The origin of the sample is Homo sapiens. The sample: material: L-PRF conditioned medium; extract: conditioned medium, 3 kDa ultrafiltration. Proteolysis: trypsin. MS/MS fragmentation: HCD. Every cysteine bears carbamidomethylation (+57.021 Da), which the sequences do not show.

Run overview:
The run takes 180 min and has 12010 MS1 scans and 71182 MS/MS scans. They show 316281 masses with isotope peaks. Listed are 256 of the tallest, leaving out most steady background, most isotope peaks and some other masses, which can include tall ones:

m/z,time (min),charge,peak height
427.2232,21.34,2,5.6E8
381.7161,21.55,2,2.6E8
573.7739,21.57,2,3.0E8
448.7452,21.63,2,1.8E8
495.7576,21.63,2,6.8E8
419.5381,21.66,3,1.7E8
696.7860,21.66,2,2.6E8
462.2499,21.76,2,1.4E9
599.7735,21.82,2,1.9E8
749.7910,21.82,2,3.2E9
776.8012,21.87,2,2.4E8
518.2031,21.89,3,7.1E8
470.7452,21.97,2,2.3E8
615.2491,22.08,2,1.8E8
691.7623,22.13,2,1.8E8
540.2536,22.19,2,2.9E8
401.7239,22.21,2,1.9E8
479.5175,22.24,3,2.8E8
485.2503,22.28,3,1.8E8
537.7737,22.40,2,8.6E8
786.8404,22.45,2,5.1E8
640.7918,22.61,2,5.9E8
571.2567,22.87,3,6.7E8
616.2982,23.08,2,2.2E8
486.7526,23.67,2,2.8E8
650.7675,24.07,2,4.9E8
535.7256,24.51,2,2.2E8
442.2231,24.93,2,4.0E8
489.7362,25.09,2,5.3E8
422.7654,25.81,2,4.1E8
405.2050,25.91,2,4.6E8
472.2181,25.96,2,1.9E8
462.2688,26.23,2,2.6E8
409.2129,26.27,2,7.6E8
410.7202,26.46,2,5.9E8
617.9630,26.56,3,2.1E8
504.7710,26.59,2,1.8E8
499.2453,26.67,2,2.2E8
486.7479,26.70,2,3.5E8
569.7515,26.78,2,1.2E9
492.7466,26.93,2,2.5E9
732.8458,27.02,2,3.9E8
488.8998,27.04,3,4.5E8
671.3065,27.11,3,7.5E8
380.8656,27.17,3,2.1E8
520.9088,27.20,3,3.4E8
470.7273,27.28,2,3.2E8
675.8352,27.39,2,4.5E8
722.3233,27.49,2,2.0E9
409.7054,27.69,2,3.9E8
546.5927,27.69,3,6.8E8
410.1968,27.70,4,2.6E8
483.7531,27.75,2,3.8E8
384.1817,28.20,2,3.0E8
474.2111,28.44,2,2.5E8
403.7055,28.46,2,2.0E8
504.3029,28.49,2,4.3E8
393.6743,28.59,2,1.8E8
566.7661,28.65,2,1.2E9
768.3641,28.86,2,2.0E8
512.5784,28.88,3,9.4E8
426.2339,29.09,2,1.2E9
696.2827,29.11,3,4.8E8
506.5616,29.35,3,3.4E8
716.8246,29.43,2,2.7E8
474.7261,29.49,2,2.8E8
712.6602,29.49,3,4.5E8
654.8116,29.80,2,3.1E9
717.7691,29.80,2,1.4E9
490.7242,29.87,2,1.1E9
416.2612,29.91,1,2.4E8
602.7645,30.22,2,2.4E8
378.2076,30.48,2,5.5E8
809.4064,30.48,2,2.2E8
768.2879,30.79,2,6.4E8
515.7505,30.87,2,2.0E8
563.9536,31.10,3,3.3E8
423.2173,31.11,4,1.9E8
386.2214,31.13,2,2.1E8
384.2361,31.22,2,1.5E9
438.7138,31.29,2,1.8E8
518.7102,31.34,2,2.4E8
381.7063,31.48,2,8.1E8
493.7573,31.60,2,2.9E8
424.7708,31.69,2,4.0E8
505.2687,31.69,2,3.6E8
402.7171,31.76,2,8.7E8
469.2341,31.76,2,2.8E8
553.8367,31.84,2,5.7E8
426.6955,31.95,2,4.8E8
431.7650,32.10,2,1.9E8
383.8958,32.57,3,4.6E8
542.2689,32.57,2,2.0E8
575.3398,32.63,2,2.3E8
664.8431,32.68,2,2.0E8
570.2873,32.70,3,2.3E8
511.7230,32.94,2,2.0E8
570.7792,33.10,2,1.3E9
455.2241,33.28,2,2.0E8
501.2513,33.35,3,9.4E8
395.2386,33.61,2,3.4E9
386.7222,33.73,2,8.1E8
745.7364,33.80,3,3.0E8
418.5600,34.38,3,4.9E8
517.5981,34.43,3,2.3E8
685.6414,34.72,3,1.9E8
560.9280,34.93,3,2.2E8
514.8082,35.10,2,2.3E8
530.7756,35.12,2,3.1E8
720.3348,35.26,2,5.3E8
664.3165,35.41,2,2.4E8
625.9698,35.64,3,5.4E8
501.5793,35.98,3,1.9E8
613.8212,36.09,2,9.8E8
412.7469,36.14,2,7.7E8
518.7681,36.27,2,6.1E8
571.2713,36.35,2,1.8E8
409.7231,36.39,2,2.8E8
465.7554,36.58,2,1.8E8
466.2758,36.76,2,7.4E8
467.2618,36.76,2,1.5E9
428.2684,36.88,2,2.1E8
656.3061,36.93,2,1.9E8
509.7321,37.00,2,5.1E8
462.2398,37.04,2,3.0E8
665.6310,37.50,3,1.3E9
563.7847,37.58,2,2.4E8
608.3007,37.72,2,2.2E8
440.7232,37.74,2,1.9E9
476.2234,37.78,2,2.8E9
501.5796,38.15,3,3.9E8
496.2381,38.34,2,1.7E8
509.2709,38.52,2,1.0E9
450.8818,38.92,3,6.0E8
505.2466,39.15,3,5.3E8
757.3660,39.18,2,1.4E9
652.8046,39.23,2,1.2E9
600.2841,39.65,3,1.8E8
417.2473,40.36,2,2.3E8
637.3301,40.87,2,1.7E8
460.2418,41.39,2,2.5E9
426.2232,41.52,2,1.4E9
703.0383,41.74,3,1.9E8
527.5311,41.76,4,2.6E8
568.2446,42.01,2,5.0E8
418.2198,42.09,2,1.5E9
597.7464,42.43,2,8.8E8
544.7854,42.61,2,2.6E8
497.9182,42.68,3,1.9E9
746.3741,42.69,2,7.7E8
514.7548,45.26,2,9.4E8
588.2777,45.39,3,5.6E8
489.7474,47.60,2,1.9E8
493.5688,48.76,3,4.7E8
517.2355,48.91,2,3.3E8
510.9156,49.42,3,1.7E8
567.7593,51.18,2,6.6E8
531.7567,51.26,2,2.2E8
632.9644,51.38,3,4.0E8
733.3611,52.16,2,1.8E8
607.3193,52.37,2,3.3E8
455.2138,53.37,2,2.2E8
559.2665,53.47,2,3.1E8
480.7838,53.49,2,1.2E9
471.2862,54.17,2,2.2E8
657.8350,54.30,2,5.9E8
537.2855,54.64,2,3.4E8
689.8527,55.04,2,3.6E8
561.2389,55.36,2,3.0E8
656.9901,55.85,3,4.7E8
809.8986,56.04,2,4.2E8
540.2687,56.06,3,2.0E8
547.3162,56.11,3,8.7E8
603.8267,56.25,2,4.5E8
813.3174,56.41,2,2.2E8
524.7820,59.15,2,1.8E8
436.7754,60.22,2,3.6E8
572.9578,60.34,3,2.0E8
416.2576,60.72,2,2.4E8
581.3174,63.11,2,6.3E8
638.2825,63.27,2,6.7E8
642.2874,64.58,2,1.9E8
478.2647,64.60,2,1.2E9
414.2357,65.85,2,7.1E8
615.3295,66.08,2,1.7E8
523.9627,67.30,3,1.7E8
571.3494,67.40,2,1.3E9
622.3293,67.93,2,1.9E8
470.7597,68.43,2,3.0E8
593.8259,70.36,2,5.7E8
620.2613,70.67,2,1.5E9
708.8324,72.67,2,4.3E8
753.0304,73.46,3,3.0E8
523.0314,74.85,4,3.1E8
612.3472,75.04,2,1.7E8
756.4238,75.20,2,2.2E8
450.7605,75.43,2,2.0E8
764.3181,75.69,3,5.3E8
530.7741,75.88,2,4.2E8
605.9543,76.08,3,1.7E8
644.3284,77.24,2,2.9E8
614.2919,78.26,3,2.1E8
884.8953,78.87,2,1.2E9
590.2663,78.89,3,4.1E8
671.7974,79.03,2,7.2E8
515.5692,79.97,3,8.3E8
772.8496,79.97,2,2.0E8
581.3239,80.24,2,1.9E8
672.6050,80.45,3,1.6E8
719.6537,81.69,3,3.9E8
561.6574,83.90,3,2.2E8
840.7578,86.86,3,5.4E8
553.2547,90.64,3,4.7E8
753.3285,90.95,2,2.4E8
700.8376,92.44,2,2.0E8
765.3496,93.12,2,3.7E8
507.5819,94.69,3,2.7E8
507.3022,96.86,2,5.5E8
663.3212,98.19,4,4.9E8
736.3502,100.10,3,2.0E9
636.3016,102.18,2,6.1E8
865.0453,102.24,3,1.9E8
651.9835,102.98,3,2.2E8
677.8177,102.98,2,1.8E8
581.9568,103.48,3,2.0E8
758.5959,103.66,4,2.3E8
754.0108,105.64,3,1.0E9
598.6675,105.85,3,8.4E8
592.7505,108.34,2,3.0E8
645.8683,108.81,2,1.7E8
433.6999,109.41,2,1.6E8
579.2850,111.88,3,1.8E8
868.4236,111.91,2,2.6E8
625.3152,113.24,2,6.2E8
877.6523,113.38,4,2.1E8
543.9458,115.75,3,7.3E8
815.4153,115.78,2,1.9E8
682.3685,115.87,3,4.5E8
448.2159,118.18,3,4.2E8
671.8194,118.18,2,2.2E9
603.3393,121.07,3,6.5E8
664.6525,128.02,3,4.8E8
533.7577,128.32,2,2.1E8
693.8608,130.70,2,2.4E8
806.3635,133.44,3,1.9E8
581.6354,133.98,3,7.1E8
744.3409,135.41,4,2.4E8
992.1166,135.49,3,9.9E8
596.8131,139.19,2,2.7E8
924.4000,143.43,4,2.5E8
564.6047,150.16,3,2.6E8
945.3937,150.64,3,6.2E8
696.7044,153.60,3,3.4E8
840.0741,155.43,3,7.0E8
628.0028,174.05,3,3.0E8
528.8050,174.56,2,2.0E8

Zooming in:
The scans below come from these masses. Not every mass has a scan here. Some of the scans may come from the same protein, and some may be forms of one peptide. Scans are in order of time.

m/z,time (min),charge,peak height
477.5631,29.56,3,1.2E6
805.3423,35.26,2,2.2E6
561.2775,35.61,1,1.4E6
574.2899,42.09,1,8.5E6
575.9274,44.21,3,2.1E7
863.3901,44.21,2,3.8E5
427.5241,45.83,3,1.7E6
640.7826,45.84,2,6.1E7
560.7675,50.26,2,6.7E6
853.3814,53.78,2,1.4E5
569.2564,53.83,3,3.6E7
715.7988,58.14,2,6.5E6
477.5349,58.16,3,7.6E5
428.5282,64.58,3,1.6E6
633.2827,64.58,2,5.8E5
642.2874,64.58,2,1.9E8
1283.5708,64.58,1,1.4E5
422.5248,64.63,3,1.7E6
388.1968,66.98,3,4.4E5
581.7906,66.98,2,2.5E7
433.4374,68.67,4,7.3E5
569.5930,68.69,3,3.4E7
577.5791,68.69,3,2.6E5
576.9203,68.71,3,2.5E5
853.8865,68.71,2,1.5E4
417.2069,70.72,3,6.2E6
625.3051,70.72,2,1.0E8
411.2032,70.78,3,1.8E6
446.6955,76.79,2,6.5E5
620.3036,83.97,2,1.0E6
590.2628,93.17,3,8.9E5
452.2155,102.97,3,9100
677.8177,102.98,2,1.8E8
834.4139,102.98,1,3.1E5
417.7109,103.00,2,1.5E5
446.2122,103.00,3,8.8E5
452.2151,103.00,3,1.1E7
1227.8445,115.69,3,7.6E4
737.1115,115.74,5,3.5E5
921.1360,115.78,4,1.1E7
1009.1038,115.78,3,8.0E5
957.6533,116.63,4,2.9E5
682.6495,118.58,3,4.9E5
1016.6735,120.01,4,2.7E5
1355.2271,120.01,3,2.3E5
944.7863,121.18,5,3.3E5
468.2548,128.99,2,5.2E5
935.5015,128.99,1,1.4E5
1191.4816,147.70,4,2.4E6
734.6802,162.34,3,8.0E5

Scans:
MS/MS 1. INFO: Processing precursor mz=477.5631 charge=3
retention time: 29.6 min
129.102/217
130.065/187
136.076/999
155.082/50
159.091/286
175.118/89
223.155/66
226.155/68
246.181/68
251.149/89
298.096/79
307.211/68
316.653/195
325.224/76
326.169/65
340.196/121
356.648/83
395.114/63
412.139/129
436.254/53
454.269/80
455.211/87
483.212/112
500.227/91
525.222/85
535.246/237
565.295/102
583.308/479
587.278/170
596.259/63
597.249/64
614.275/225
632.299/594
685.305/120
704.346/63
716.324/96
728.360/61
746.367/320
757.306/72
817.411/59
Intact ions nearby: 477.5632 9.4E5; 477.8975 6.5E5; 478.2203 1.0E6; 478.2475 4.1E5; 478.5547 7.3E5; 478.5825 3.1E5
Candidates, best first: {"KPVEEYANCHLA": 0.99}
Protein: Serotransferrin (TF, P02787)
Annotation:
340.196 y3
500.227 y4
614.275 y5
685.305 y6
226.155 b2
325.224 b3
454.269 b4
583.308 b5
746.367 b6
817.411 b7
597.249 y5-NH3
307.211 b3-H2O
436.254 b4-H2O
565.295 b5-H2O
728.360 b6-H2O
223.155 int. HL-CO
251.149 int. HL
298.096 int. CH
326.169 int. PVE
412.139 int. NCH
455.211 int. PVEE
525.222 int. NCHL
136.076 immonium Y

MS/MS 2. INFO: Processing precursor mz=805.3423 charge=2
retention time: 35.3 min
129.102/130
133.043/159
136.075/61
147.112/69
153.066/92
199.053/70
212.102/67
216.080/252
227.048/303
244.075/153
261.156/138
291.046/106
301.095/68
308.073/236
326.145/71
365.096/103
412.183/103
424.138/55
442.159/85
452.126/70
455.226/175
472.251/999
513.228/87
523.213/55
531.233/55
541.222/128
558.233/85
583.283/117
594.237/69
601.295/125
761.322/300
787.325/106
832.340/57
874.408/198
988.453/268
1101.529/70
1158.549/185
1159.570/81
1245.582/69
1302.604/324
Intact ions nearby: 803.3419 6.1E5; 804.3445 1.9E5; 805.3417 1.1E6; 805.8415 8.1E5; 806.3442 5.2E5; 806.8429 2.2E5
Candidates, best first: {"CM(+15.99)GSGLNLCEPNNK": 0.99}
Protein: Serotransferrin (TF, P02787)
Annotation:
147.112 y1
261.156 y2
472.251 y4
601.295 y5
761.322 y6
874.408 y7
988.453 y8
1101.529 y9
1158.549 y10
1245.582 y11
1302.604 y12
308.073 b2
365.096 b3
452.126 b4
129.102 y1-H2O
455.226 y4-NH3
583.283 y5-H2O
244.075 b2-CH4SO
301.095 b3-CH4SO
558.233 b6-CH4SO
832.340 b8-NH3
133.043 a1
212.102 int. PN
326.145 int. PNN

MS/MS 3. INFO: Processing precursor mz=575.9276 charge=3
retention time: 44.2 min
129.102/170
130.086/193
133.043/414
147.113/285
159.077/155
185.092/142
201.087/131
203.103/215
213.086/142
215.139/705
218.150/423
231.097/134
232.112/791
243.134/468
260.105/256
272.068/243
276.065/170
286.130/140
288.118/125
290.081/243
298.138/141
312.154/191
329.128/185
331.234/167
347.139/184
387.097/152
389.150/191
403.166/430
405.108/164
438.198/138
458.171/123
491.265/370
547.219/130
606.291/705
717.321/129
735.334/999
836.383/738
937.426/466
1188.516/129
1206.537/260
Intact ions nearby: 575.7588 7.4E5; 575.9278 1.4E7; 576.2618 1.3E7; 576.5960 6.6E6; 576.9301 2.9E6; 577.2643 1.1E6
Candidates, best first: {"IECVSAETTEDCIAK": 0.99}
Protein: Serotransferrin (TF, P02787)
Annotation:
147.113 y1
218.150 y2
331.234 y3
491.265 y4
606.291 y5
735.334 y6
836.383 y7
937.426 y8
243.134 b2
403.166 b3
129.102 y1-H2O
130.086 y1-NH3
717.321 y6-H2O
1206.537 y11-H2O
215.139 a2
159.077 int. SA
185.092 int. TT-H2O
201.087 int. AE
203.103 int. TT
213.086 int. ET-H2O
231.097 int. ET
232.112 int. CV-CO
260.105 int. CV
272.068 int. EC-H2O
276.065 int. DC
288.118 int. SAE
290.081 int. EC
329.128 int. CVS-H2O
347.139 int. CVS
387.097 int. EDC-H2O
389.150 int. ECV
405.108 int. EDC
133.043 immonium C(cam)

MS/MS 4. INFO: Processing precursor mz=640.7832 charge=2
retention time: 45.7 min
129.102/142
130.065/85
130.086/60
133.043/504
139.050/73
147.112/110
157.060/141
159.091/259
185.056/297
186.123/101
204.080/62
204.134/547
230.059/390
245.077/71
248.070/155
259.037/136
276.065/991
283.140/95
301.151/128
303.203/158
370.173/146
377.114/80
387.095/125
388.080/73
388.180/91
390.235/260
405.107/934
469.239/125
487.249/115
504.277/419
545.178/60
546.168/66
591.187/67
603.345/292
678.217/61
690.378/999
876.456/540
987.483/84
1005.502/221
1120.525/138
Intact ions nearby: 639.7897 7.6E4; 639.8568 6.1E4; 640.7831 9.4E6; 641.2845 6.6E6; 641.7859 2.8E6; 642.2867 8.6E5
Candidates, best first: {"CDEWSVNSVGK": 0.99}
Protein: Serotransferrin (TF, P02787)
Annotation:
147.112 y1
204.134 y2
303.203 y3
390.235 y4
504.277 y5
603.345 y6
690.378 y7
876.456 y8
1005.502 y9
1120.525 y10
276.065 b2
405.107 b3
591.187 b4
678.217 b5
129.102 y1-H2O
130.086 y1-NH3
186.123 y2-H2O
487.249 y5-NH3
987.483 y9-H2O
387.095 b3-H2O
133.043 a1
248.070 a2
377.114 a3
245.077 int. DE
283.140 int. SVN-H2O
301.151 int. SVN
388.180 int. SVNS
159.091 immonium W

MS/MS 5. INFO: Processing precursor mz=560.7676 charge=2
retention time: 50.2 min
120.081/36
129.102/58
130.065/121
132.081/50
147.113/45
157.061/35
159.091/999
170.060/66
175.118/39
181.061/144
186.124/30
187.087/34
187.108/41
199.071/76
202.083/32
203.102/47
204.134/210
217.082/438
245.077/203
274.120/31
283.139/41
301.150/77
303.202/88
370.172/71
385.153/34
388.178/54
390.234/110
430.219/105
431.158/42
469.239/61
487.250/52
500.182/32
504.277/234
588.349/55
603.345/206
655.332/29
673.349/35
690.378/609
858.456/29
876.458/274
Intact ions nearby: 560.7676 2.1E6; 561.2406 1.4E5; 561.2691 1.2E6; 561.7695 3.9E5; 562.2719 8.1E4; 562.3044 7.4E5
Against scan 4, the neutral mass is about 160.03 Da lighter. The peaks in common include scan 4's y1, y2, y3, y4, y5, y6, y7 and y8. Shifted by that mass: scan 4's b3 to 245.077 (b2 here), b4 to 431.158 (b3 here).
Candidates, best first: {"DEWSVNSVGK": 0.99}
Protein: Serotransferrin (TF, P02787)
Annotation:
147.113 y1
204.134 y2
303.202 y3
390.234 y4
504.277 y5
603.345 y6
690.378 y7
876.458 y8
245.077 b2
431.158 b3
129.102 y1-H2O
186.124 y2-H2O
187.108 y2-NH3
487.250 y5-NH3
673.349 y7-NH3
430.219 y8-NH3²⁺
500.182 b4-H2O
217.082 a2
202.083 int. NS
274.120 int. WS
283.139 int. SVN-H2O
301.150 int. SVN
159.091 immonium W

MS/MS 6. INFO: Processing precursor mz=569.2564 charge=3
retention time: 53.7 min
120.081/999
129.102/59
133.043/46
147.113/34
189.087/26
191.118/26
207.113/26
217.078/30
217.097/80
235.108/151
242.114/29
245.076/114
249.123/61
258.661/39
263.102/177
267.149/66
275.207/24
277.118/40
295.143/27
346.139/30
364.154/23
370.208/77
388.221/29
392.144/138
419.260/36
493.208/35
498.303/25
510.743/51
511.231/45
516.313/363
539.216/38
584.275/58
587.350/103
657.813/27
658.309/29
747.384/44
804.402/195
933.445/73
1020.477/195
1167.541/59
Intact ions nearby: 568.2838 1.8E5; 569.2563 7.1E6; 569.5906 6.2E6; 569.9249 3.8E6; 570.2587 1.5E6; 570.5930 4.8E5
Candidates, best first: {"FDEFFSEGCAPGSKK": 0.99}
Protein: Serotransferrin (TF, P02787)
Annotation:
147.113 y1
275.207 y2
419.260 y4
516.313 y5
258.661 y5²⁺
587.350 y6
747.384 y7
804.402 y8
933.445 y9
1020.477 y10
510.743 y10²⁺
1167.541 y11
584.275 y11²⁺
657.813 y12²⁺
263.102 b2
392.144 b3
539.216 b4
129.102 y1-H2O
498.303 y5-H2O
235.108 a2
364.154 a3
242.114 int. PGS
245.076 int. DE
249.123 int. EF-CO
267.149 int. FF-CO
277.118 int. EF
295.143 int. FF
370.208 int. PGSK
120.081 immonium F
133.043 immonium C(cam)
658.309 y12²⁺+i

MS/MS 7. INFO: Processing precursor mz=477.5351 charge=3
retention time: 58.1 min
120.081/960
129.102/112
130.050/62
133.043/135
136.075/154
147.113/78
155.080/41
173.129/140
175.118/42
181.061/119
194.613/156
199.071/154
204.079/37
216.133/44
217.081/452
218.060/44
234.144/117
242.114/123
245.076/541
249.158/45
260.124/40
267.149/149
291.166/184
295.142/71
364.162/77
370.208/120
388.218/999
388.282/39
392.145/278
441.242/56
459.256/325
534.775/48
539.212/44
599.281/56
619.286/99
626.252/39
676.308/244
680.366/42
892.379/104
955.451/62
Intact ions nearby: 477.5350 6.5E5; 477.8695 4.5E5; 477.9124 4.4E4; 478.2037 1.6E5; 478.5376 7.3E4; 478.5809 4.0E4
Candidates, best first: {"DEFFSEGCAPGSK": 0.99}
Protein: Serotransferrin (TF, P02787)
Annotation:
147.113 y1
234.144 y2
291.166 y3
388.218 y4
194.613 y4²⁺
459.256 y5
619.286 y6
676.308 y7
892.379 y9
245.076 b2
392.145 b3
539.212 b4
129.102 y1-H2O
216.133 y2-H2O
370.208 y4-H2O
441.242 y5-H2O
217.081 a2
155.080 int. PG
218.060 int. GC
242.114 int. PGS
267.149 int. FF-CO
295.142 int. FF
120.081 immonium F
133.043 immonium C(cam)

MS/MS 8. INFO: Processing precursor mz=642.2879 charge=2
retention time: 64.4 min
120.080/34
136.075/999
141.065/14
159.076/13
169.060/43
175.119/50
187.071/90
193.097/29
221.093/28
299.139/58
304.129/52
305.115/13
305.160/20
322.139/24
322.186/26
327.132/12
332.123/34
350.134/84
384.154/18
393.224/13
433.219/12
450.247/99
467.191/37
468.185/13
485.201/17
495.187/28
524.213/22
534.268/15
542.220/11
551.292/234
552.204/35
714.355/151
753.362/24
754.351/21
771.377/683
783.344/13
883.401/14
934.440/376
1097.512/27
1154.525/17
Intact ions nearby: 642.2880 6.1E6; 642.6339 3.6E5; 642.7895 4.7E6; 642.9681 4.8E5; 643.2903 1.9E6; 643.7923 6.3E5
Candidates, best first: {"EGYYGYTGAFR": 0.99}
Protein: Serotransferrin (TF, P02787)
Annotation:
175.119 y1
322.186 y2
393.224 y3
450.247 y4
551.292 y5
714.355 y6
771.377 y7
934.440 y8
1097.512 y9
1154.525 y10
187.071 b2
350.134 b3
305.160 y2-NH3
433.219 y4-NH3
534.268 y5-NH3
753.362 y7-H2O
754.351 y7-NH3
169.060 b2-H2O
332.123 b3-H2O
495.187 b4-H2O
552.204 b5-H2O
159.076 a2
322.139 a3
193.097 int. GY-CO
221.093 int. GY
299.139 int. YY-CO
327.132 int. YY
384.154 int. GYY
485.201 int. YGYT
120.080 immonium F
136.075 immonium Y

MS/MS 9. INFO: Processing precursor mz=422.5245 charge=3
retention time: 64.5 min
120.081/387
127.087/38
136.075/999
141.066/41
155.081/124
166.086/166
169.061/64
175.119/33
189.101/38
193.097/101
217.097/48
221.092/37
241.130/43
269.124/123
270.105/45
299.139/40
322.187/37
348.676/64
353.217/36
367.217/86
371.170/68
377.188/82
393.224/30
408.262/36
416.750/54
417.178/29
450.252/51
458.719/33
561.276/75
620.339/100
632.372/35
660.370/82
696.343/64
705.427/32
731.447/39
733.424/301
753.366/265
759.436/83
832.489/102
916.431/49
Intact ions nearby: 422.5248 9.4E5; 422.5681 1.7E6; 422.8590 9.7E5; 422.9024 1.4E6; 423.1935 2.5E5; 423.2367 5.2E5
Against scan 8, the neutral mass is about 18.01 Da lighter. The peaks in common include that scan's y1, y2 and y3. Moved by the same mass: that scan's y6 to 696.343, y7 to 753.366, y8 to 916.431.
Candidates, best first: {"EGYYGYT(-18.01)GAFR": 0.90}
Protein: Serotransferrin (TF, P02787)
Annotation:
175.119 y1
322.187 y2
393.224 y3
696.343 y6
348.676 y6²⁺
753.366 y7
377.188 y7²⁺
916.431 y8
458.719 y8²⁺
169.061 b2-H2O
141.066 int. T(-18.01)G
193.097 int. GY-CO
221.092 int. GY
120.081 immonium F
136.075 immonium Y

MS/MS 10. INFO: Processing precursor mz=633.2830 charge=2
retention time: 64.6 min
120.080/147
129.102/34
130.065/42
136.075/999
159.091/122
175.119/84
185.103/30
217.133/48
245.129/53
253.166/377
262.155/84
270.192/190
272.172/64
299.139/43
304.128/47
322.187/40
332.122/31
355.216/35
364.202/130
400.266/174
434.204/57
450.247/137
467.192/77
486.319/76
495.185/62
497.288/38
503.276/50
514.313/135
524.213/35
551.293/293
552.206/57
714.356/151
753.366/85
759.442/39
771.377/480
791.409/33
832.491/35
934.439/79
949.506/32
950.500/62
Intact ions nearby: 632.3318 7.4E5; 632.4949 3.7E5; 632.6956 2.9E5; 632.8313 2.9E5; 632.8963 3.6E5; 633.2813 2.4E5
Against scan 8, the neutral mass is about 18.01 Da lighter. Shared peaks include scan 8's y1, y2, y4, y5, y6, y7 and y8. Moved by the same mass: that scan's b3 to 332.122.
Candidates, best first: {"(-18.01)-EGYYGYTGAFR": 0.75}
Protein: Serotransferrin (TF, P02787), if the peptide is right
Annotation:
175.119 y1
322.187 y2
450.247 y4
551.293 y5
714.356 y6
771.377 y7
934.439 y8
332.122 b3
495.185 b4
552.206 b5
753.366 y7-H2O
304.128 a3
467.192 a4
524.213 a5
120.080 immonium F
136.075 immonium Y

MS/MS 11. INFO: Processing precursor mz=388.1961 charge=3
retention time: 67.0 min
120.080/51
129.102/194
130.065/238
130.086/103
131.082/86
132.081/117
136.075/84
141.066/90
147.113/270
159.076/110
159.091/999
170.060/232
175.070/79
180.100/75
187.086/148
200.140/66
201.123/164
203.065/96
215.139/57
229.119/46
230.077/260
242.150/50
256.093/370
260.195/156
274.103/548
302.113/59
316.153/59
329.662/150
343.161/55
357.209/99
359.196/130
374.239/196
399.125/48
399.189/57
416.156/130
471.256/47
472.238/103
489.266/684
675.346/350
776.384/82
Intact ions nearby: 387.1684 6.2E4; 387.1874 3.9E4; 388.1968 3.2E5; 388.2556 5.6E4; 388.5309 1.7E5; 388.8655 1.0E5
Candidates, best first: {"ASDLTWDNLK": 0.99}
Protein: Serotransferrin (TF, P02787)
Annotation:
147.113 y1
260.195 y2
374.239 y3
489.266 y4
675.346 y5
159.076 b2
274.103 b3
129.102 y1-H2O
130.086 y1-NH3
357.209 y3-NH3
471.256 y4-H2O
472.238 y4-NH3
329.662 y5-NH3²⁺
141.066 b2-H2O
256.093 b3-H2O
131.082 a2
175.070 int. SD-CO
201.123 int. DL-CO
203.065 int. SD
215.139 int. LT
229.119 int. DL
230.077 int. DN
302.113 int. WD
343.161 int. DNL
416.156 int. WDN
159.091 immonium W

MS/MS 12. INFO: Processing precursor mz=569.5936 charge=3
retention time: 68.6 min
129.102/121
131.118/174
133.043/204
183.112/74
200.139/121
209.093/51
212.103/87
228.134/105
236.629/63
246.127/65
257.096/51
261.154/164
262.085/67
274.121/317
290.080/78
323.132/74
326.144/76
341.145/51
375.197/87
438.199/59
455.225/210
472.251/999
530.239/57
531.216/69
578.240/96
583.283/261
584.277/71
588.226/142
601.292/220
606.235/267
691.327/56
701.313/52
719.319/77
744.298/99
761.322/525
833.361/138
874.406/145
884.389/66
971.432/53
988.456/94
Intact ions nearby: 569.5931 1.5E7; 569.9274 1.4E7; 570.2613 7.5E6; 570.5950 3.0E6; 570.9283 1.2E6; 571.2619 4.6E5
Compared with scan 2, the neutral mass is about 97.09 Da heavier. Shared peaks include that scan's y2, y4, y5, y6, y7 and y8.
Candidates, best first: {"LCMGSGLNLCEPNNK": 0.99}
Protein: Serotransferrin (TF, P02787)
Annotation:
261.154 y2
375.197 y3
472.251 y4
236.629 y4²⁺
601.292 y5
761.322 y6
874.406 y7
988.456 y8
274.121 b2
606.235 b6
719.319 b7
833.361 b8
129.102 y1-H2O
455.225 y4-NH3
583.283 y5-H2O
744.298 y6-NH3
588.226 b6-H2O
701.313 b7-H2O
246.127 a2
578.240 a6
691.327 a7
200.139 int. LN-CO
212.103 int. PN
228.134 int. LN
262.085 int. CE-CO
290.080 int. CE
323.132 int. EPN-H2O
326.144 int. PNN
341.145 int. EPN
133.043 immonium C(cam)

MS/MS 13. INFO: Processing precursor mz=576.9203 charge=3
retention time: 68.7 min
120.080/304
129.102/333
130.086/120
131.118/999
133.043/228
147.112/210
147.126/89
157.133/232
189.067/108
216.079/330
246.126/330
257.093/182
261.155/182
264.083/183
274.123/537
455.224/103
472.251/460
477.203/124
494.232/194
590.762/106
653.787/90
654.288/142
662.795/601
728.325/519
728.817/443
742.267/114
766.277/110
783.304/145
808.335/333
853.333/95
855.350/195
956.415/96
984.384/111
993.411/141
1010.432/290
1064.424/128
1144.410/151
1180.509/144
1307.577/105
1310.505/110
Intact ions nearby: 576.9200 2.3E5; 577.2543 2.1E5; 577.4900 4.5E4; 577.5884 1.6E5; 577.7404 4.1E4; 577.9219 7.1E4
Against scan 12, the neutral mass is about 21.98 Da heavier. Recurring here: that scan's b2, y2 and y4. Moved by the same mass: that scan's y6 to 783.304, y8 to 1010.432.
Candidates, best first: {"LCMGSGLNLCEPNNK with a sodium ion in place of a proton (+21.982 Da) (unlocalised)": 0.90}
Protein: Serotransferrin (TF, P02787)
Annotation:
147.112 y1
261.155 y2
472.251 y4
783.304 y6
1010.432 y8
662.795 y12²⁺
728.325 y13²⁺
808.335 y14²⁺
274.123 b2
129.102 y1-H2O
130.086 y1-NH3
455.224 y4-NH3
766.277 y6-NH3
993.411 y8-NH3
653.787 y12-H2O²⁺
654.288 y12-NH3²⁺
246.126 a2
189.067 int. MG
133.043 immonium C(cam)

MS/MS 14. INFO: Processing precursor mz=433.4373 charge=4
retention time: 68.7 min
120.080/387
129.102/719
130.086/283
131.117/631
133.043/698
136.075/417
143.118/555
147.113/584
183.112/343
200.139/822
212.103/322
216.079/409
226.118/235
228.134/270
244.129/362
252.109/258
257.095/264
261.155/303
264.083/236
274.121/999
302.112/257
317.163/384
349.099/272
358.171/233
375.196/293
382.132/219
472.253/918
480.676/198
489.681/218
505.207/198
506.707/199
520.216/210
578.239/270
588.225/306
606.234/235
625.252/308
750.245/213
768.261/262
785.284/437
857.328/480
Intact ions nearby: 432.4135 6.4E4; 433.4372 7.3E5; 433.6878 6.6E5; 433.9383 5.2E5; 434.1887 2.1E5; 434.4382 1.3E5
Compared with scan 12, this peptide measures about 23.96 Da heavier. Recurring here: that scan's b2, b6, y2, y3 and y4. Shifted by that mass: scan 12's y5 to 625.252, y6 to 785.284.
Candidates, best first: {"LCMGSGLNLCEPNNK plus an aluminium ion in place of three protons (+23.958 Da), site not determined": 0.90}
Protein: Serotransferrin (TF, P02787)
Annotation:
147.113 y1
261.155 y2
375.196 y3
472.253 y4
625.252 y5
785.284 y6
506.707 y8²⁺
274.121 b2
606.234 b6
129.102 y1-H2O
130.086 y1-NH3
244.129 y2-NH3
358.171 y3-NH3
768.261 y6-NH3
588.225 b6-H2O
578.239 a6
349.099 int. CMG
133.043 immonium C(cam)

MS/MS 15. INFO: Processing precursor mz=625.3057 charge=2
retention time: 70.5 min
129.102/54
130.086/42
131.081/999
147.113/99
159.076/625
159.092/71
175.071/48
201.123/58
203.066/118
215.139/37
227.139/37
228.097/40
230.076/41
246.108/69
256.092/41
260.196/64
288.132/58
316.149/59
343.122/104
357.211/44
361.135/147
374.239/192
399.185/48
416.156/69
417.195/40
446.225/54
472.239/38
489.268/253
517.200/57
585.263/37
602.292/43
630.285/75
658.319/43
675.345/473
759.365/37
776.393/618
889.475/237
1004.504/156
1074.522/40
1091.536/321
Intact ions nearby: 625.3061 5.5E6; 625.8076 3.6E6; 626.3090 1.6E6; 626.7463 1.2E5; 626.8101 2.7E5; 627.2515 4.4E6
Compared with scan 11, this peptide measures about 87.03 Da heavier. The peaks in common include scan 11's y1, y2, y3, y4 and y5. Shifted by that mass: scan 11's b2 to 246.108 (b3 here), b3 to 361.135 (b4 here).
Candidates, best first: {"SASDLTWDNLK": 0.99}
Protein: Serotransferrin (TF, P02787)
Annotation:
147.113 y1
260.196 y2
374.239 y3
489.268 y4
675.345 y5
776.393 y6
889.475 y7
1004.504 y8
1091.536 y9
159.076 b2
246.108 b3
361.135 b4
129.102 y1-H2O
130.086 y1-NH3
357.211 y3-NH3
472.239 y4-NH3
658.319 y5-NH3
759.365 y6-NH3
228.097 b3-H2O
343.122 b4-H2O
131.081 a2
175.071 int. SD-CO
203.066 int. SD
215.139 int. LT
230.076 int. DN
288.132 int. TW
316.149 int. SDL
416.156 int. WDN
417.195 int. SDLT
517.200 int. TWDN
159.092 immonium W

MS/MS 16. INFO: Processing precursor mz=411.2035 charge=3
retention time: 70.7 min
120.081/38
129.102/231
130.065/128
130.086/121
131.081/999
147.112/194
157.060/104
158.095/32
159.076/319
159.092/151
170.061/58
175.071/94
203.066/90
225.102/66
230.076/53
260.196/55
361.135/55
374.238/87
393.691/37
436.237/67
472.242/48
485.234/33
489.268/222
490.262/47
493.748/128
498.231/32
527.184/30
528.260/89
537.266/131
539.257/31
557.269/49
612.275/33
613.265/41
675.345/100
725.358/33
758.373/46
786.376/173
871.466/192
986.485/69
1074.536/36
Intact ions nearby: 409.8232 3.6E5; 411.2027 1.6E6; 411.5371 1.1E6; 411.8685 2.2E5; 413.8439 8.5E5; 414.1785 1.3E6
Against scan 15, the neutral mass is about 18.01 Da lighter. Shared peaks include that scan's b2, b4, y1, y2, y3, y4 and y5. Shifted by that mass: scan 15's y7 to 871.466, y8 to 986.485.
Candidates, best first: {"SASDLT(-18.01)WDNLK": 0.90}
Protein: Serotransferrin (TF, P02787)
Annotation:
147.112 y1
260.196 y2
374.238 y3
489.268 y4
675.345 y5
871.466 y7
436.237 y7²⁺
986.485 y8
493.748 y8²⁺
537.266 y9²⁺
159.076 b2
361.135 b4
129.102 y1-H2O
130.086 y1-NH3
472.242 y4-NH3
485.234 y8-NH3²⁺
528.260 y9-H2O²⁺
131.081 a2
175.071 int. SD-CO
203.066 int. SD
230.076 int. DN
498.231 int. DLT(-18.01)W
159.092 immonium W

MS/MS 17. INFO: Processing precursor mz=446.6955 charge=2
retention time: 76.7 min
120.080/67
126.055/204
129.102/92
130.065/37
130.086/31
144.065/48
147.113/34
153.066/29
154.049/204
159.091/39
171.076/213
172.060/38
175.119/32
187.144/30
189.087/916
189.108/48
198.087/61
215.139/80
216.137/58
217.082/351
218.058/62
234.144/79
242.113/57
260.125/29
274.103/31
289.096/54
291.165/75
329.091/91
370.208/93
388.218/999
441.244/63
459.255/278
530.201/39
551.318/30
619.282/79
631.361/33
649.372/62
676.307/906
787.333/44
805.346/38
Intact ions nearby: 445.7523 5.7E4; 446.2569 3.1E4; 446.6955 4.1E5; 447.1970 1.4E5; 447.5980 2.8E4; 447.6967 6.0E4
Against scan 7, this peptide measures about 538.21 Da lighter. Recurring here: scan 7's y1, y2, y3, y4, y5, y6 and y7.
Candidates, best first: {"SEGCAPGSK": 0.99}
Protein: Serotransferrin (TF, P02787)
Annotation:
147.113 y1
234.144 y2
291.165 y3
388.218 y4
459.255 y5
619.282 y6
676.307 y7
805.346 y8
217.082 b2
274.103 b3
129.102 y1-H2O
130.086 y1-NH3
370.208 y4-H2O
441.244 y5-H2O
787.333 y8-H2O
189.087 a2
218.058 int. GC
242.113 int. PGS
289.096 int. GCA

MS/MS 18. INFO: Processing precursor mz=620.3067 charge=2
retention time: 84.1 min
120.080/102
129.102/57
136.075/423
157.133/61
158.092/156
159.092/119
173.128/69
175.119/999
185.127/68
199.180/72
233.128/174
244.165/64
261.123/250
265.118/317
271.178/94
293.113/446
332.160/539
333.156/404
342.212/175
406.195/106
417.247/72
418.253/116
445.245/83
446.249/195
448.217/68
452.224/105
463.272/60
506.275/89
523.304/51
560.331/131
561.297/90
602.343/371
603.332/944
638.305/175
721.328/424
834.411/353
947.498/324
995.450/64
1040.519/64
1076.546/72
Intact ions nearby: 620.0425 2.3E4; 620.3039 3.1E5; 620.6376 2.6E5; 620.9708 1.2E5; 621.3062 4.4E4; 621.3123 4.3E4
Candidates, best first: {"YELLCLDGTR": 0.99}
Protein: Serotransferrin (TF, P02787)
Annotation:
175.119 y1
448.217 y4
561.297 y5
721.328 y6
834.411 y7
947.498 y8
1076.546 y9
293.113 b2
406.195 b3
158.092 y1-NH3
265.118 a2
136.075 immonium Y

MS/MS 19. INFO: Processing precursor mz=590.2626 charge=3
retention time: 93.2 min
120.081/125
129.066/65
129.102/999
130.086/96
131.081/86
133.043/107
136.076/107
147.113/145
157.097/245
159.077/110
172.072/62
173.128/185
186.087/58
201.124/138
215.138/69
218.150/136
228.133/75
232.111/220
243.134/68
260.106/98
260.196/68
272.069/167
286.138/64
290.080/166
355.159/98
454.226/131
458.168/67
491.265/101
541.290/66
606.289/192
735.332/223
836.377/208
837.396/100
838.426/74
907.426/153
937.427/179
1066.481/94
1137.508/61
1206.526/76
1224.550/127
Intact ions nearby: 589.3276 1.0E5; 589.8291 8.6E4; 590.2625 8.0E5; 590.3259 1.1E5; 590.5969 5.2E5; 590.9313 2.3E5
Against scan 3, this peptide measures about 43.01 Da heavier. Recurring here: that scan's y1, y2, y4, y5, y6, y7 and y8. Shifted by that mass: scan 3's b2 to 286.138.
Candidates, best first: {"(+43.01)-IECVSAETTEDCIAK": 0.85}
Protein: Serotransferrin (TF, P02787)
Annotation:
147.113 y1
218.150 y2
491.265 y4
606.289 y5
735.332 y6
836.377 y7
937.427 y8
1066.481 y9
1137.508 y10
1224.550 y11
157.097 b1
286.138 b2
130.086 y1-NH3
201.124 y2-NH3
1206.526 y11-H2O
129.102 a1
131.081 int. SA-CO
159.077 int. SA
232.111 int. CV-CO
260.106 int. CV
272.069 int. EC-H2O
290.080 int. EC
133.043 immonium C(cam)

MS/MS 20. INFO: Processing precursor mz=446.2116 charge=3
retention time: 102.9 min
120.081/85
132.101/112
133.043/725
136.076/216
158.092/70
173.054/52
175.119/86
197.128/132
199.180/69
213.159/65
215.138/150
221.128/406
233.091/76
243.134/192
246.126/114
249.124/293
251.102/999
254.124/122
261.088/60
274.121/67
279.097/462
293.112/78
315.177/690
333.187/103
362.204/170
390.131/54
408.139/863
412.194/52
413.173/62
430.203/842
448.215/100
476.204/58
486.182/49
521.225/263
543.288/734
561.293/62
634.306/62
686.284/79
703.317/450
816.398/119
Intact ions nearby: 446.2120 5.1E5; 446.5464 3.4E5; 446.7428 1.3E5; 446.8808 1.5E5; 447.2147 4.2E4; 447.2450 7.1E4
Candidates, best first: no confident match

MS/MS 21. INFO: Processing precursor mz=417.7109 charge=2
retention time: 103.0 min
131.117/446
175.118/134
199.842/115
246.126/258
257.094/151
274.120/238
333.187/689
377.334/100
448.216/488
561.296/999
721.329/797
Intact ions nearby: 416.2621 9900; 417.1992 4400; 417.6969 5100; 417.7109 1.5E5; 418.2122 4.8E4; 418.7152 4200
Against scan 18, the neutral mass is about 405.19 Da lighter. Shared peaks include scan 18's y1, y4, y5 and y6.
Candidates, best first: {"LCLDGTR": 0.99}
Protein: Serotransferrin (TF, P02787)
Annotation:
175.118 y1
333.187 y3
448.216 y4
561.296 y5
721.329 y6
274.120 b2
246.126 a2

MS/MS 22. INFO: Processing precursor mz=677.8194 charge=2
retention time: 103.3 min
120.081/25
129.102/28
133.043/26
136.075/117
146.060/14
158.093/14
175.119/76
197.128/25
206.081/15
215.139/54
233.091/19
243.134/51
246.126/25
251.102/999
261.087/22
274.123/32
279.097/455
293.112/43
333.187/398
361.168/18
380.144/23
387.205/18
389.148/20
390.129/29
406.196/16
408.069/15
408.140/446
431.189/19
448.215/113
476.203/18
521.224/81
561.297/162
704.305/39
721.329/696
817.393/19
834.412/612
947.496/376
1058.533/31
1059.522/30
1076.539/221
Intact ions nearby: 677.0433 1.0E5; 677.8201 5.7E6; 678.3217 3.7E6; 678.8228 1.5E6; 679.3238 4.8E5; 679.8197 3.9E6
Compared with scan 18, this peptide measures about 115.03 Da heavier. Shared peaks include scan 18's y1, y4, y5, y6, y7, y8 and y9. Moved by the same mass: that scan's b2 to 408.140 (b3 here), b3 to 521.224 (b4 here).
Candidates, best first: {"DYELLCLDGTR": 0.99}
Protein: Serotransferrin (TF, P02787)
Annotation:
175.119 y1
333.187 y3
448.215 y4
561.297 y5
721.329 y6
361.168 y6²⁺
834.412 y7
947.496 y8
1076.539 y9
279.097 b2
408.140 b3
521.224 b4
158.093 y1-NH3
431.189 y4-NH3
704.305 y6-NH3
817.393 y7-NH3
1058.533 y9-H2O
1059.522 y9-NH3
261.087 b2-H2O
390.129 b3-H2O
251.102 a2
380.144 a3
215.139 int. EL-CO
243.134 int. EL
246.126 int. LC-CO
274.123 int. LC
293.112 int. YE
387.205 int. LLC
389.148 int. CLD
406.196 int. YEL
133.043 immonium C(cam)
136.075 immonium Y

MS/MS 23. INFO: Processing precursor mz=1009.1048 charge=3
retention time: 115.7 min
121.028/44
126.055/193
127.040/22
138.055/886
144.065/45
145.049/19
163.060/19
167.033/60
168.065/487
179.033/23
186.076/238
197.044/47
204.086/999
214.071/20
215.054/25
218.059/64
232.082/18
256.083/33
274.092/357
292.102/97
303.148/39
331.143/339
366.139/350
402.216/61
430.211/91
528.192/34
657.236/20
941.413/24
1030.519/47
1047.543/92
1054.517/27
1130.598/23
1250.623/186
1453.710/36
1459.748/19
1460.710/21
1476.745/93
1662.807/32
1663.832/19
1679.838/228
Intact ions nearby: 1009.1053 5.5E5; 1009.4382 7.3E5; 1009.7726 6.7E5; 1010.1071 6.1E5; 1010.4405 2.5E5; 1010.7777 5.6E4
Candidates, best first: {"CGLVPVLAENYN(+1548.54)K": 0.90}
Protein: Serotransferrin (TF, P02787)
Annotation:
1047.543 y9
218.059 b2
331.143 b3
430.211 b4
1030.519 y9-NH3
303.148 a3
402.216 a4
138.055 HexNAc fragment oxonium
144.065 HexNAc fragment oxonium
168.065 HexNAc-2H2O oxonium
186.076 HexNAc-H2O oxonium
204.086 HexNAc oxonium
274.092 NeuAc-H2O oxonium
292.102 NeuAc oxonium
366.139 HexHexNAc oxonium
528.192 Hex2HexNAc oxonium
657.236 HexHexNAcNeuAc oxonium
1476.745 Y0
1679.838 Y1

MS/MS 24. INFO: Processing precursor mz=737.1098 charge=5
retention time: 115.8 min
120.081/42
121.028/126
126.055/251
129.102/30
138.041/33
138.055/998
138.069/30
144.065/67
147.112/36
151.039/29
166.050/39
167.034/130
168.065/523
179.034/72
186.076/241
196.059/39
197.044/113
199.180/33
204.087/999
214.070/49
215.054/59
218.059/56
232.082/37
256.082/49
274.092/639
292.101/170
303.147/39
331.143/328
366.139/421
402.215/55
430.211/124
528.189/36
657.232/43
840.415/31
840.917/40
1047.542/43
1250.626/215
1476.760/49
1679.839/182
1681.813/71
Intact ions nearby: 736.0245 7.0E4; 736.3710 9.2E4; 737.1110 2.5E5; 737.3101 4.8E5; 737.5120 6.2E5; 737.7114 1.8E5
Candidates, best first: {"CGLVPVLAENYN(+2204.77)K": 0.90}
Protein: Serotransferrin (TF, P02787)
Annotation:
147.112 y1
1047.542 y9
218.059 b2
331.143 b3
430.211 b4
129.102 y1-H2O
303.147 a3
402.215 a4
138.055 HexNAc fragment oxonium
144.065 HexNAc fragment oxonium
168.065 HexNAc-2H2O oxonium
186.076 HexNAc-H2O oxonium
204.087 HexNAc oxonium
274.092 NeuAc-H2O oxonium
292.101 NeuAc oxonium
366.139 HexHexNAc oxonium
528.189 Hex2HexNAc oxonium
657.232 HexHexNAcNeuAc oxonium
840.415 Y1²⁺
1476.760 Y0
1679.839 Y1
840.917 Y1²⁺+i

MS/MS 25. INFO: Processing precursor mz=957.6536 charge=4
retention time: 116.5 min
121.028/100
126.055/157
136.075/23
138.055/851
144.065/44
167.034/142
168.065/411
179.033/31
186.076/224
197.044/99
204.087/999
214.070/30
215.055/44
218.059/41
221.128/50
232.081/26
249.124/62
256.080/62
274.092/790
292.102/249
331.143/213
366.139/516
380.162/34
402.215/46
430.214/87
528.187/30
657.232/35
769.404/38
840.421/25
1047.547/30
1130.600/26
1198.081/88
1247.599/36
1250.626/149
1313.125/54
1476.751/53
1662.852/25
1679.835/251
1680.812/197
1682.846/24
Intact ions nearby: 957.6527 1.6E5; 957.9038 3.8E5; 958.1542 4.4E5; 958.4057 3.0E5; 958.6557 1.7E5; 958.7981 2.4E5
Candidates, best first: {"CGLVPVLAENYN(+2350.83)K": 0.90}
Protein: Serotransferrin (TF, P02787)
Annotation:
1047.547 y9
218.059 b2
331.143 b3
430.214 b4
402.215 a4
138.055 HexNAc fragment oxonium
144.065 HexNAc fragment oxonium
168.065 HexNAc-2H2O oxonium
186.076 HexNAc-H2O oxonium
204.087 HexNAc oxonium
274.092 NeuAc-H2O oxonium
292.102 NeuAc oxonium
366.139 HexHexNAc oxonium
528.187 Hex2HexNAc oxonium
657.232 HexHexNAcNeuAc oxonium
840.421 Y1²⁺
1476.751 Y0
1679.835 Y1
136.075 immonium Y

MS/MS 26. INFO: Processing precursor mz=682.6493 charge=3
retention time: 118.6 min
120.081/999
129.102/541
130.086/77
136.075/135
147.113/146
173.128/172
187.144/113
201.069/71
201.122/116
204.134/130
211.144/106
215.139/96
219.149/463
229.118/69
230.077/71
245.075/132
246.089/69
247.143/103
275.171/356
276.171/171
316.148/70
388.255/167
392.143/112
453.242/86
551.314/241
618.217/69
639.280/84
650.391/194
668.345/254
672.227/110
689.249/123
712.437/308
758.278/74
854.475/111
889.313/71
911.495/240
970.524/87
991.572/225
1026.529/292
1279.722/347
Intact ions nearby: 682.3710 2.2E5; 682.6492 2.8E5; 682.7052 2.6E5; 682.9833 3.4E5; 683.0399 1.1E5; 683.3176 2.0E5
Candidates, best first: {"MNGEADAMSLDGGFVYIAGK": 0.99}
Protein: Serotransferrin (TF, P02787)
Annotation:
147.113 y1
204.134 y2
275.171 y3
388.255 y4
551.314 y5
650.391 y6
854.475 y8
911.495 y9
1026.529 y10
246.089 b2
618.217 b6
689.249 b7
129.102 y1-H2O
130.086 y1-NH3
672.227 b7-NH3
889.313 b9-H2O
173.128 int. SL-CO
201.122 int. SL
219.149 int. FV-CO
229.118 int. LD
230.077 int. DGG
247.143 int. FV
316.148 int. SLD
120.081 immonium F
136.075 immonium Y

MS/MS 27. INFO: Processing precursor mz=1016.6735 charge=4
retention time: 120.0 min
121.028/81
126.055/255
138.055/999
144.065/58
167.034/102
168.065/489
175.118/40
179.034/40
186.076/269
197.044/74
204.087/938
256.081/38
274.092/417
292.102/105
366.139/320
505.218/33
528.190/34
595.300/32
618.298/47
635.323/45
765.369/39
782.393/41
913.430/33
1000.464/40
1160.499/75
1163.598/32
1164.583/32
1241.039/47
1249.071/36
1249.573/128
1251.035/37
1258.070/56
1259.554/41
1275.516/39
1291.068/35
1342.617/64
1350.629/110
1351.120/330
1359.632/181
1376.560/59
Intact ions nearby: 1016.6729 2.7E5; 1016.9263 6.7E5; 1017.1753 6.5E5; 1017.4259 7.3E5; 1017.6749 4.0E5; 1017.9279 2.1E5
Candidates, best first: no peptide assigned

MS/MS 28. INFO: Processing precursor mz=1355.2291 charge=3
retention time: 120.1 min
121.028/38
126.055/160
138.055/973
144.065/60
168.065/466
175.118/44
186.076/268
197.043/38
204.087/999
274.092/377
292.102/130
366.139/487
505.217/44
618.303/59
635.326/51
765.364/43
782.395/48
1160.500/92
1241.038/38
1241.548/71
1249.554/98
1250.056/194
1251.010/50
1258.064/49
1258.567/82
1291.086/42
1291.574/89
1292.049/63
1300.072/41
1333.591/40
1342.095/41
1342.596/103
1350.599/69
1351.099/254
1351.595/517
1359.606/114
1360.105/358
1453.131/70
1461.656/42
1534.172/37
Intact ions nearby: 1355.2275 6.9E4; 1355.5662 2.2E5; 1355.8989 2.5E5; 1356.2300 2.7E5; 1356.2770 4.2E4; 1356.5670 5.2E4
Candidates, best first: {"QQQHLFGSNVTDCSGNFCLFR plus an N-glycan of composition HexNAc3Hex4NeuAc1 (+1548.545 Da), site not determined": 0.90}
Protein: Serotransferrin (TF, P02787)
Annotation:
175.118 y1
1160.500 y9
635.326 b5
782.395 b6
505.217 b4-NH3
618.303 b5-NH3
765.364 b6-NH3
138.055 HexNAc fragment oxonium
144.065 HexNAc fragment oxonium
168.065 HexNAc-2H2O oxonium
186.076 HexNAc-H2O oxonium
204.087 HexNAc oxonium
274.092 NeuAc-H2O oxonium
292.102 NeuAc oxonium
366.139 HexHexNAc oxonium
1258.064 Y0²⁺
1359.606 Y1²⁺
1258.567 Y0²⁺+i
1360.105 Y1²⁺+i

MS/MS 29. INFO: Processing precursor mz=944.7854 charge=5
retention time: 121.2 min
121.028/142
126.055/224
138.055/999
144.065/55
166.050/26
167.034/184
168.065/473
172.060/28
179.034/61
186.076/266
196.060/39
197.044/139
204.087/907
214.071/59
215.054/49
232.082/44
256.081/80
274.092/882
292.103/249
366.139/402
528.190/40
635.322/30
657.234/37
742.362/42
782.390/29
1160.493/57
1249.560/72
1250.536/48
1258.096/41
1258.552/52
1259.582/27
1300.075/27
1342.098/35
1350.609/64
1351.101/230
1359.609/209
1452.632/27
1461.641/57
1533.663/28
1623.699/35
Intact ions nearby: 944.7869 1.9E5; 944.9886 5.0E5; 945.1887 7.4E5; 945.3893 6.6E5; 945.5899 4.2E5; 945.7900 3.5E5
Candidates, best first: unassigned

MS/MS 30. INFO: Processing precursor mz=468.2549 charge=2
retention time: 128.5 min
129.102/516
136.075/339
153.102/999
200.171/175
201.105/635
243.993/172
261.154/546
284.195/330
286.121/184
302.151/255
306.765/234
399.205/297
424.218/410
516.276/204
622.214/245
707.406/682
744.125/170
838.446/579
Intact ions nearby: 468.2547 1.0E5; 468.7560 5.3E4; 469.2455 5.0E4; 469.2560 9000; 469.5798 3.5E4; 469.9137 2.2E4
Candidates, best first: {"PMGLLYNK": 0.99}
Protein: Serotransferrin (TF, P02787)
Annotation:
261.154 y2
424.218 y3
707.406 y6
838.446 y7
286.121 b3
399.205 b4
129.102 y1-H2O
201.105 a2
284.195 int. GLL
302.151 int. MGL
136.075 immonium Y

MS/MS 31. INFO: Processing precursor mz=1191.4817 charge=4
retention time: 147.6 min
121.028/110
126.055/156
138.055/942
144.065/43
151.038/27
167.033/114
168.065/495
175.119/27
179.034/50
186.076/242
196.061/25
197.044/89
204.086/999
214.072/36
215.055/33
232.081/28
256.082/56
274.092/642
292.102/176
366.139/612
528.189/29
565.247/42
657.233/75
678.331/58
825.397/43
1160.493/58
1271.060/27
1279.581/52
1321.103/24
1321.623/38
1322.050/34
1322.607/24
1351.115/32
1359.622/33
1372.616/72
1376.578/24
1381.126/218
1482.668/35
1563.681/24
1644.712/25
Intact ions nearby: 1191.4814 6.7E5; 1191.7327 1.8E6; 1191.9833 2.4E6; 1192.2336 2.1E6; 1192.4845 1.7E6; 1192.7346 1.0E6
Candidates, best first: no peptide assigned

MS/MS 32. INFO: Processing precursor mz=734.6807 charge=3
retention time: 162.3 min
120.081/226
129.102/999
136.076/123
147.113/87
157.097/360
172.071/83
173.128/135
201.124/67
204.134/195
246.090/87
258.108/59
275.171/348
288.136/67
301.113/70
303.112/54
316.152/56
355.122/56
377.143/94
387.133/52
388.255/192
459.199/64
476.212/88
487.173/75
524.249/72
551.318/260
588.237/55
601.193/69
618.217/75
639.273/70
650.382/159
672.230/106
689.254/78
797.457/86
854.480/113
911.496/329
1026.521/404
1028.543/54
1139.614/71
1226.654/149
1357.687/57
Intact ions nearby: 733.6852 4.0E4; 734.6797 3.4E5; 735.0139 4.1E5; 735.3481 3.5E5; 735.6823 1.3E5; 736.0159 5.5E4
Compared with scan 26, the neutral mass is about 156.09 Da heavier. Shared peaks include that scan's y2, y3, y4, y5, y6, y8, y9 and y10.
Candidates, best first: {"(+43.01)-IMNGEADAMSLDGGFVYIAGK": 0.90}
Protein: Serotransferrin (TF, P02787)
Annotation:
147.113 y1
204.134 y2
275.171 y3
388.255 y4
551.318 y5
650.382 y6
797.457 y7
854.480 y8
911.496 y9
1026.521 y10
1139.614 y11
1226.654 y12
1357.687 y13
157.097 b1
288.136 b2
459.199 b4
588.237 b5
129.102 a1
172.071 int. NG
173.128 int. SL-CO
201.124 int. SL
246.090 int. MN
258.108 int. GEA
301.113 int. NGE
303.112 int. MNG
316.152 int. SLD
377.143 int. DGGF
120.081 immonium F
136.076 immonium Y

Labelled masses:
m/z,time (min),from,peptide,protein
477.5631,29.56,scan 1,KPVEEYANCHLA,TF
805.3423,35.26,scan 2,CM(+15.99)GSGLNLCEPNNK,TF
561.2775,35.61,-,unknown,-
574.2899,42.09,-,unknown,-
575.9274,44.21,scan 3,IECVSAETTEDCIAK,TF
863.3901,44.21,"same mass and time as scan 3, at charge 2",IECVSAETTEDCIAK,TF
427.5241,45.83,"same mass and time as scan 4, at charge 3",CDEWSVNSVGK,TF
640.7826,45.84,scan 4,CDEWSVNSVGK,TF
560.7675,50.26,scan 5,DEWSVNSVGK,TF
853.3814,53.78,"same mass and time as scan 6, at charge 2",FDEFFSEGCAPGSKK,TF
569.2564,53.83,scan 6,FDEFFSEGCAPGSKK,TF
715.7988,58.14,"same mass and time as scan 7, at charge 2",DEFFSEGCAPGSK,TF
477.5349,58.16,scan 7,DEFFSEGCAPGSK,TF
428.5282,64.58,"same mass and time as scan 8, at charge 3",EGYYGYTGAFR,TF
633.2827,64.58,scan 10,(-18.01)-EGYYGYTGAFR (uncertain),"TF, if the peptide is right"
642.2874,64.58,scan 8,EGYYGYTGAFR,TF
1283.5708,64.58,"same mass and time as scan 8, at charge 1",EGYYGYTGAFR,TF
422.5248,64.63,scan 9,EGYYGYT(-18.01)GAFR,TF
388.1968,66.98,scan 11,ASDLTWDNLK,TF
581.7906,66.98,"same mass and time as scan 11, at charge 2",ASDLTWDNLK,TF
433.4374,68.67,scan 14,"LCMGSGLNLCEPNNK and an aluminium ion in place of three protons (+23.958 Da), position not fixed by the fragments",TF
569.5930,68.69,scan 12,LCMGSGLNLCEPNNK,TF
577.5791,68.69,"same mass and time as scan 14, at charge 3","LCMGSGLNLCEPNNK and an aluminium ion in place of three protons (+23.958 Da), position not fixed by the fragments",TF
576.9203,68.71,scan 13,LCMGSGLNLCEPNNK with a sodium ion in place of a proton (+21.982 Da) (unlocalised),TF
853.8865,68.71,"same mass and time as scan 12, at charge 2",LCMGSGLNLCEPNNK,TF
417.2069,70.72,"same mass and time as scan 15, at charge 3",SASDLTWDNLK,TF
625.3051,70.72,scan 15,SASDLTWDNLK,TF
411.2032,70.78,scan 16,SASDLT(-18.01)WDNLK,TF
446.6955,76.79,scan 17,SEGCAPGSK,TF
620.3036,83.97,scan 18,YELLCLDGTR,TF
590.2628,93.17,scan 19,(+43.01)-IECVSAETTEDCIAK,TF
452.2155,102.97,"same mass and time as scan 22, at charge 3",DYELLCLDGTR,TF
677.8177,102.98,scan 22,DYELLCLDGTR,TF
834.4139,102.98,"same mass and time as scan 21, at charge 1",LCLDGTR,TF
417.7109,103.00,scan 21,LCLDGTR,TF
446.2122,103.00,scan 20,unknown,-
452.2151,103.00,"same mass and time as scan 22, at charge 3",DYELLCLDGTR,TF
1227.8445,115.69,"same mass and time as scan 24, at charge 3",CGLVPVLAENYN(+2204.77)K,TF
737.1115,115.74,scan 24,CGLVPVLAENYN(+2204.77)K,TF
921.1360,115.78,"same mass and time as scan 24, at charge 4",CGLVPVLAENYN(+2204.77)K,TF
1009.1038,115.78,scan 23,CGLVPVLAENYN(+1548.54)K,TF
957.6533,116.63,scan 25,CGLVPVLAENYN(+2350.83)K,TF
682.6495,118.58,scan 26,MNGEADAMSLDGGFVYIAGK,TF
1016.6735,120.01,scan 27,unknown,-
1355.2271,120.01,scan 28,QQQHLFGSNVTDCSGNFCLFR with an N-glycan of composition HexNAc3Hex4NeuAc1 (+1548.545 Da); the site is not settled,TF
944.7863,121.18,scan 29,unknown,-
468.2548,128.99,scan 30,PMGLLYNK,TF
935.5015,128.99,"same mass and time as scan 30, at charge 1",PMGLLYNK,TF
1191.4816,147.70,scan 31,unknown,-
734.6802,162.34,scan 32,(+43.01)-IMNGEADAMSLDGGFVYIAGK,TF

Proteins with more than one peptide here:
- Scans 1, 2, 3, 4, 5, 6, 7, 8, 9, 11, 12, 13, 14, 15, 16, 17, 18, 19, 21, 22, 23, 24, 25, 26, 28, 30 and 32: 20 peptides of Serotransferrin (TF, P02787). These scans cover residues 374-433, 454-464, 482-489, 495-509, 516-541, 577-599 and 622-642 of its 698 residues. Scan 10 may belong here too.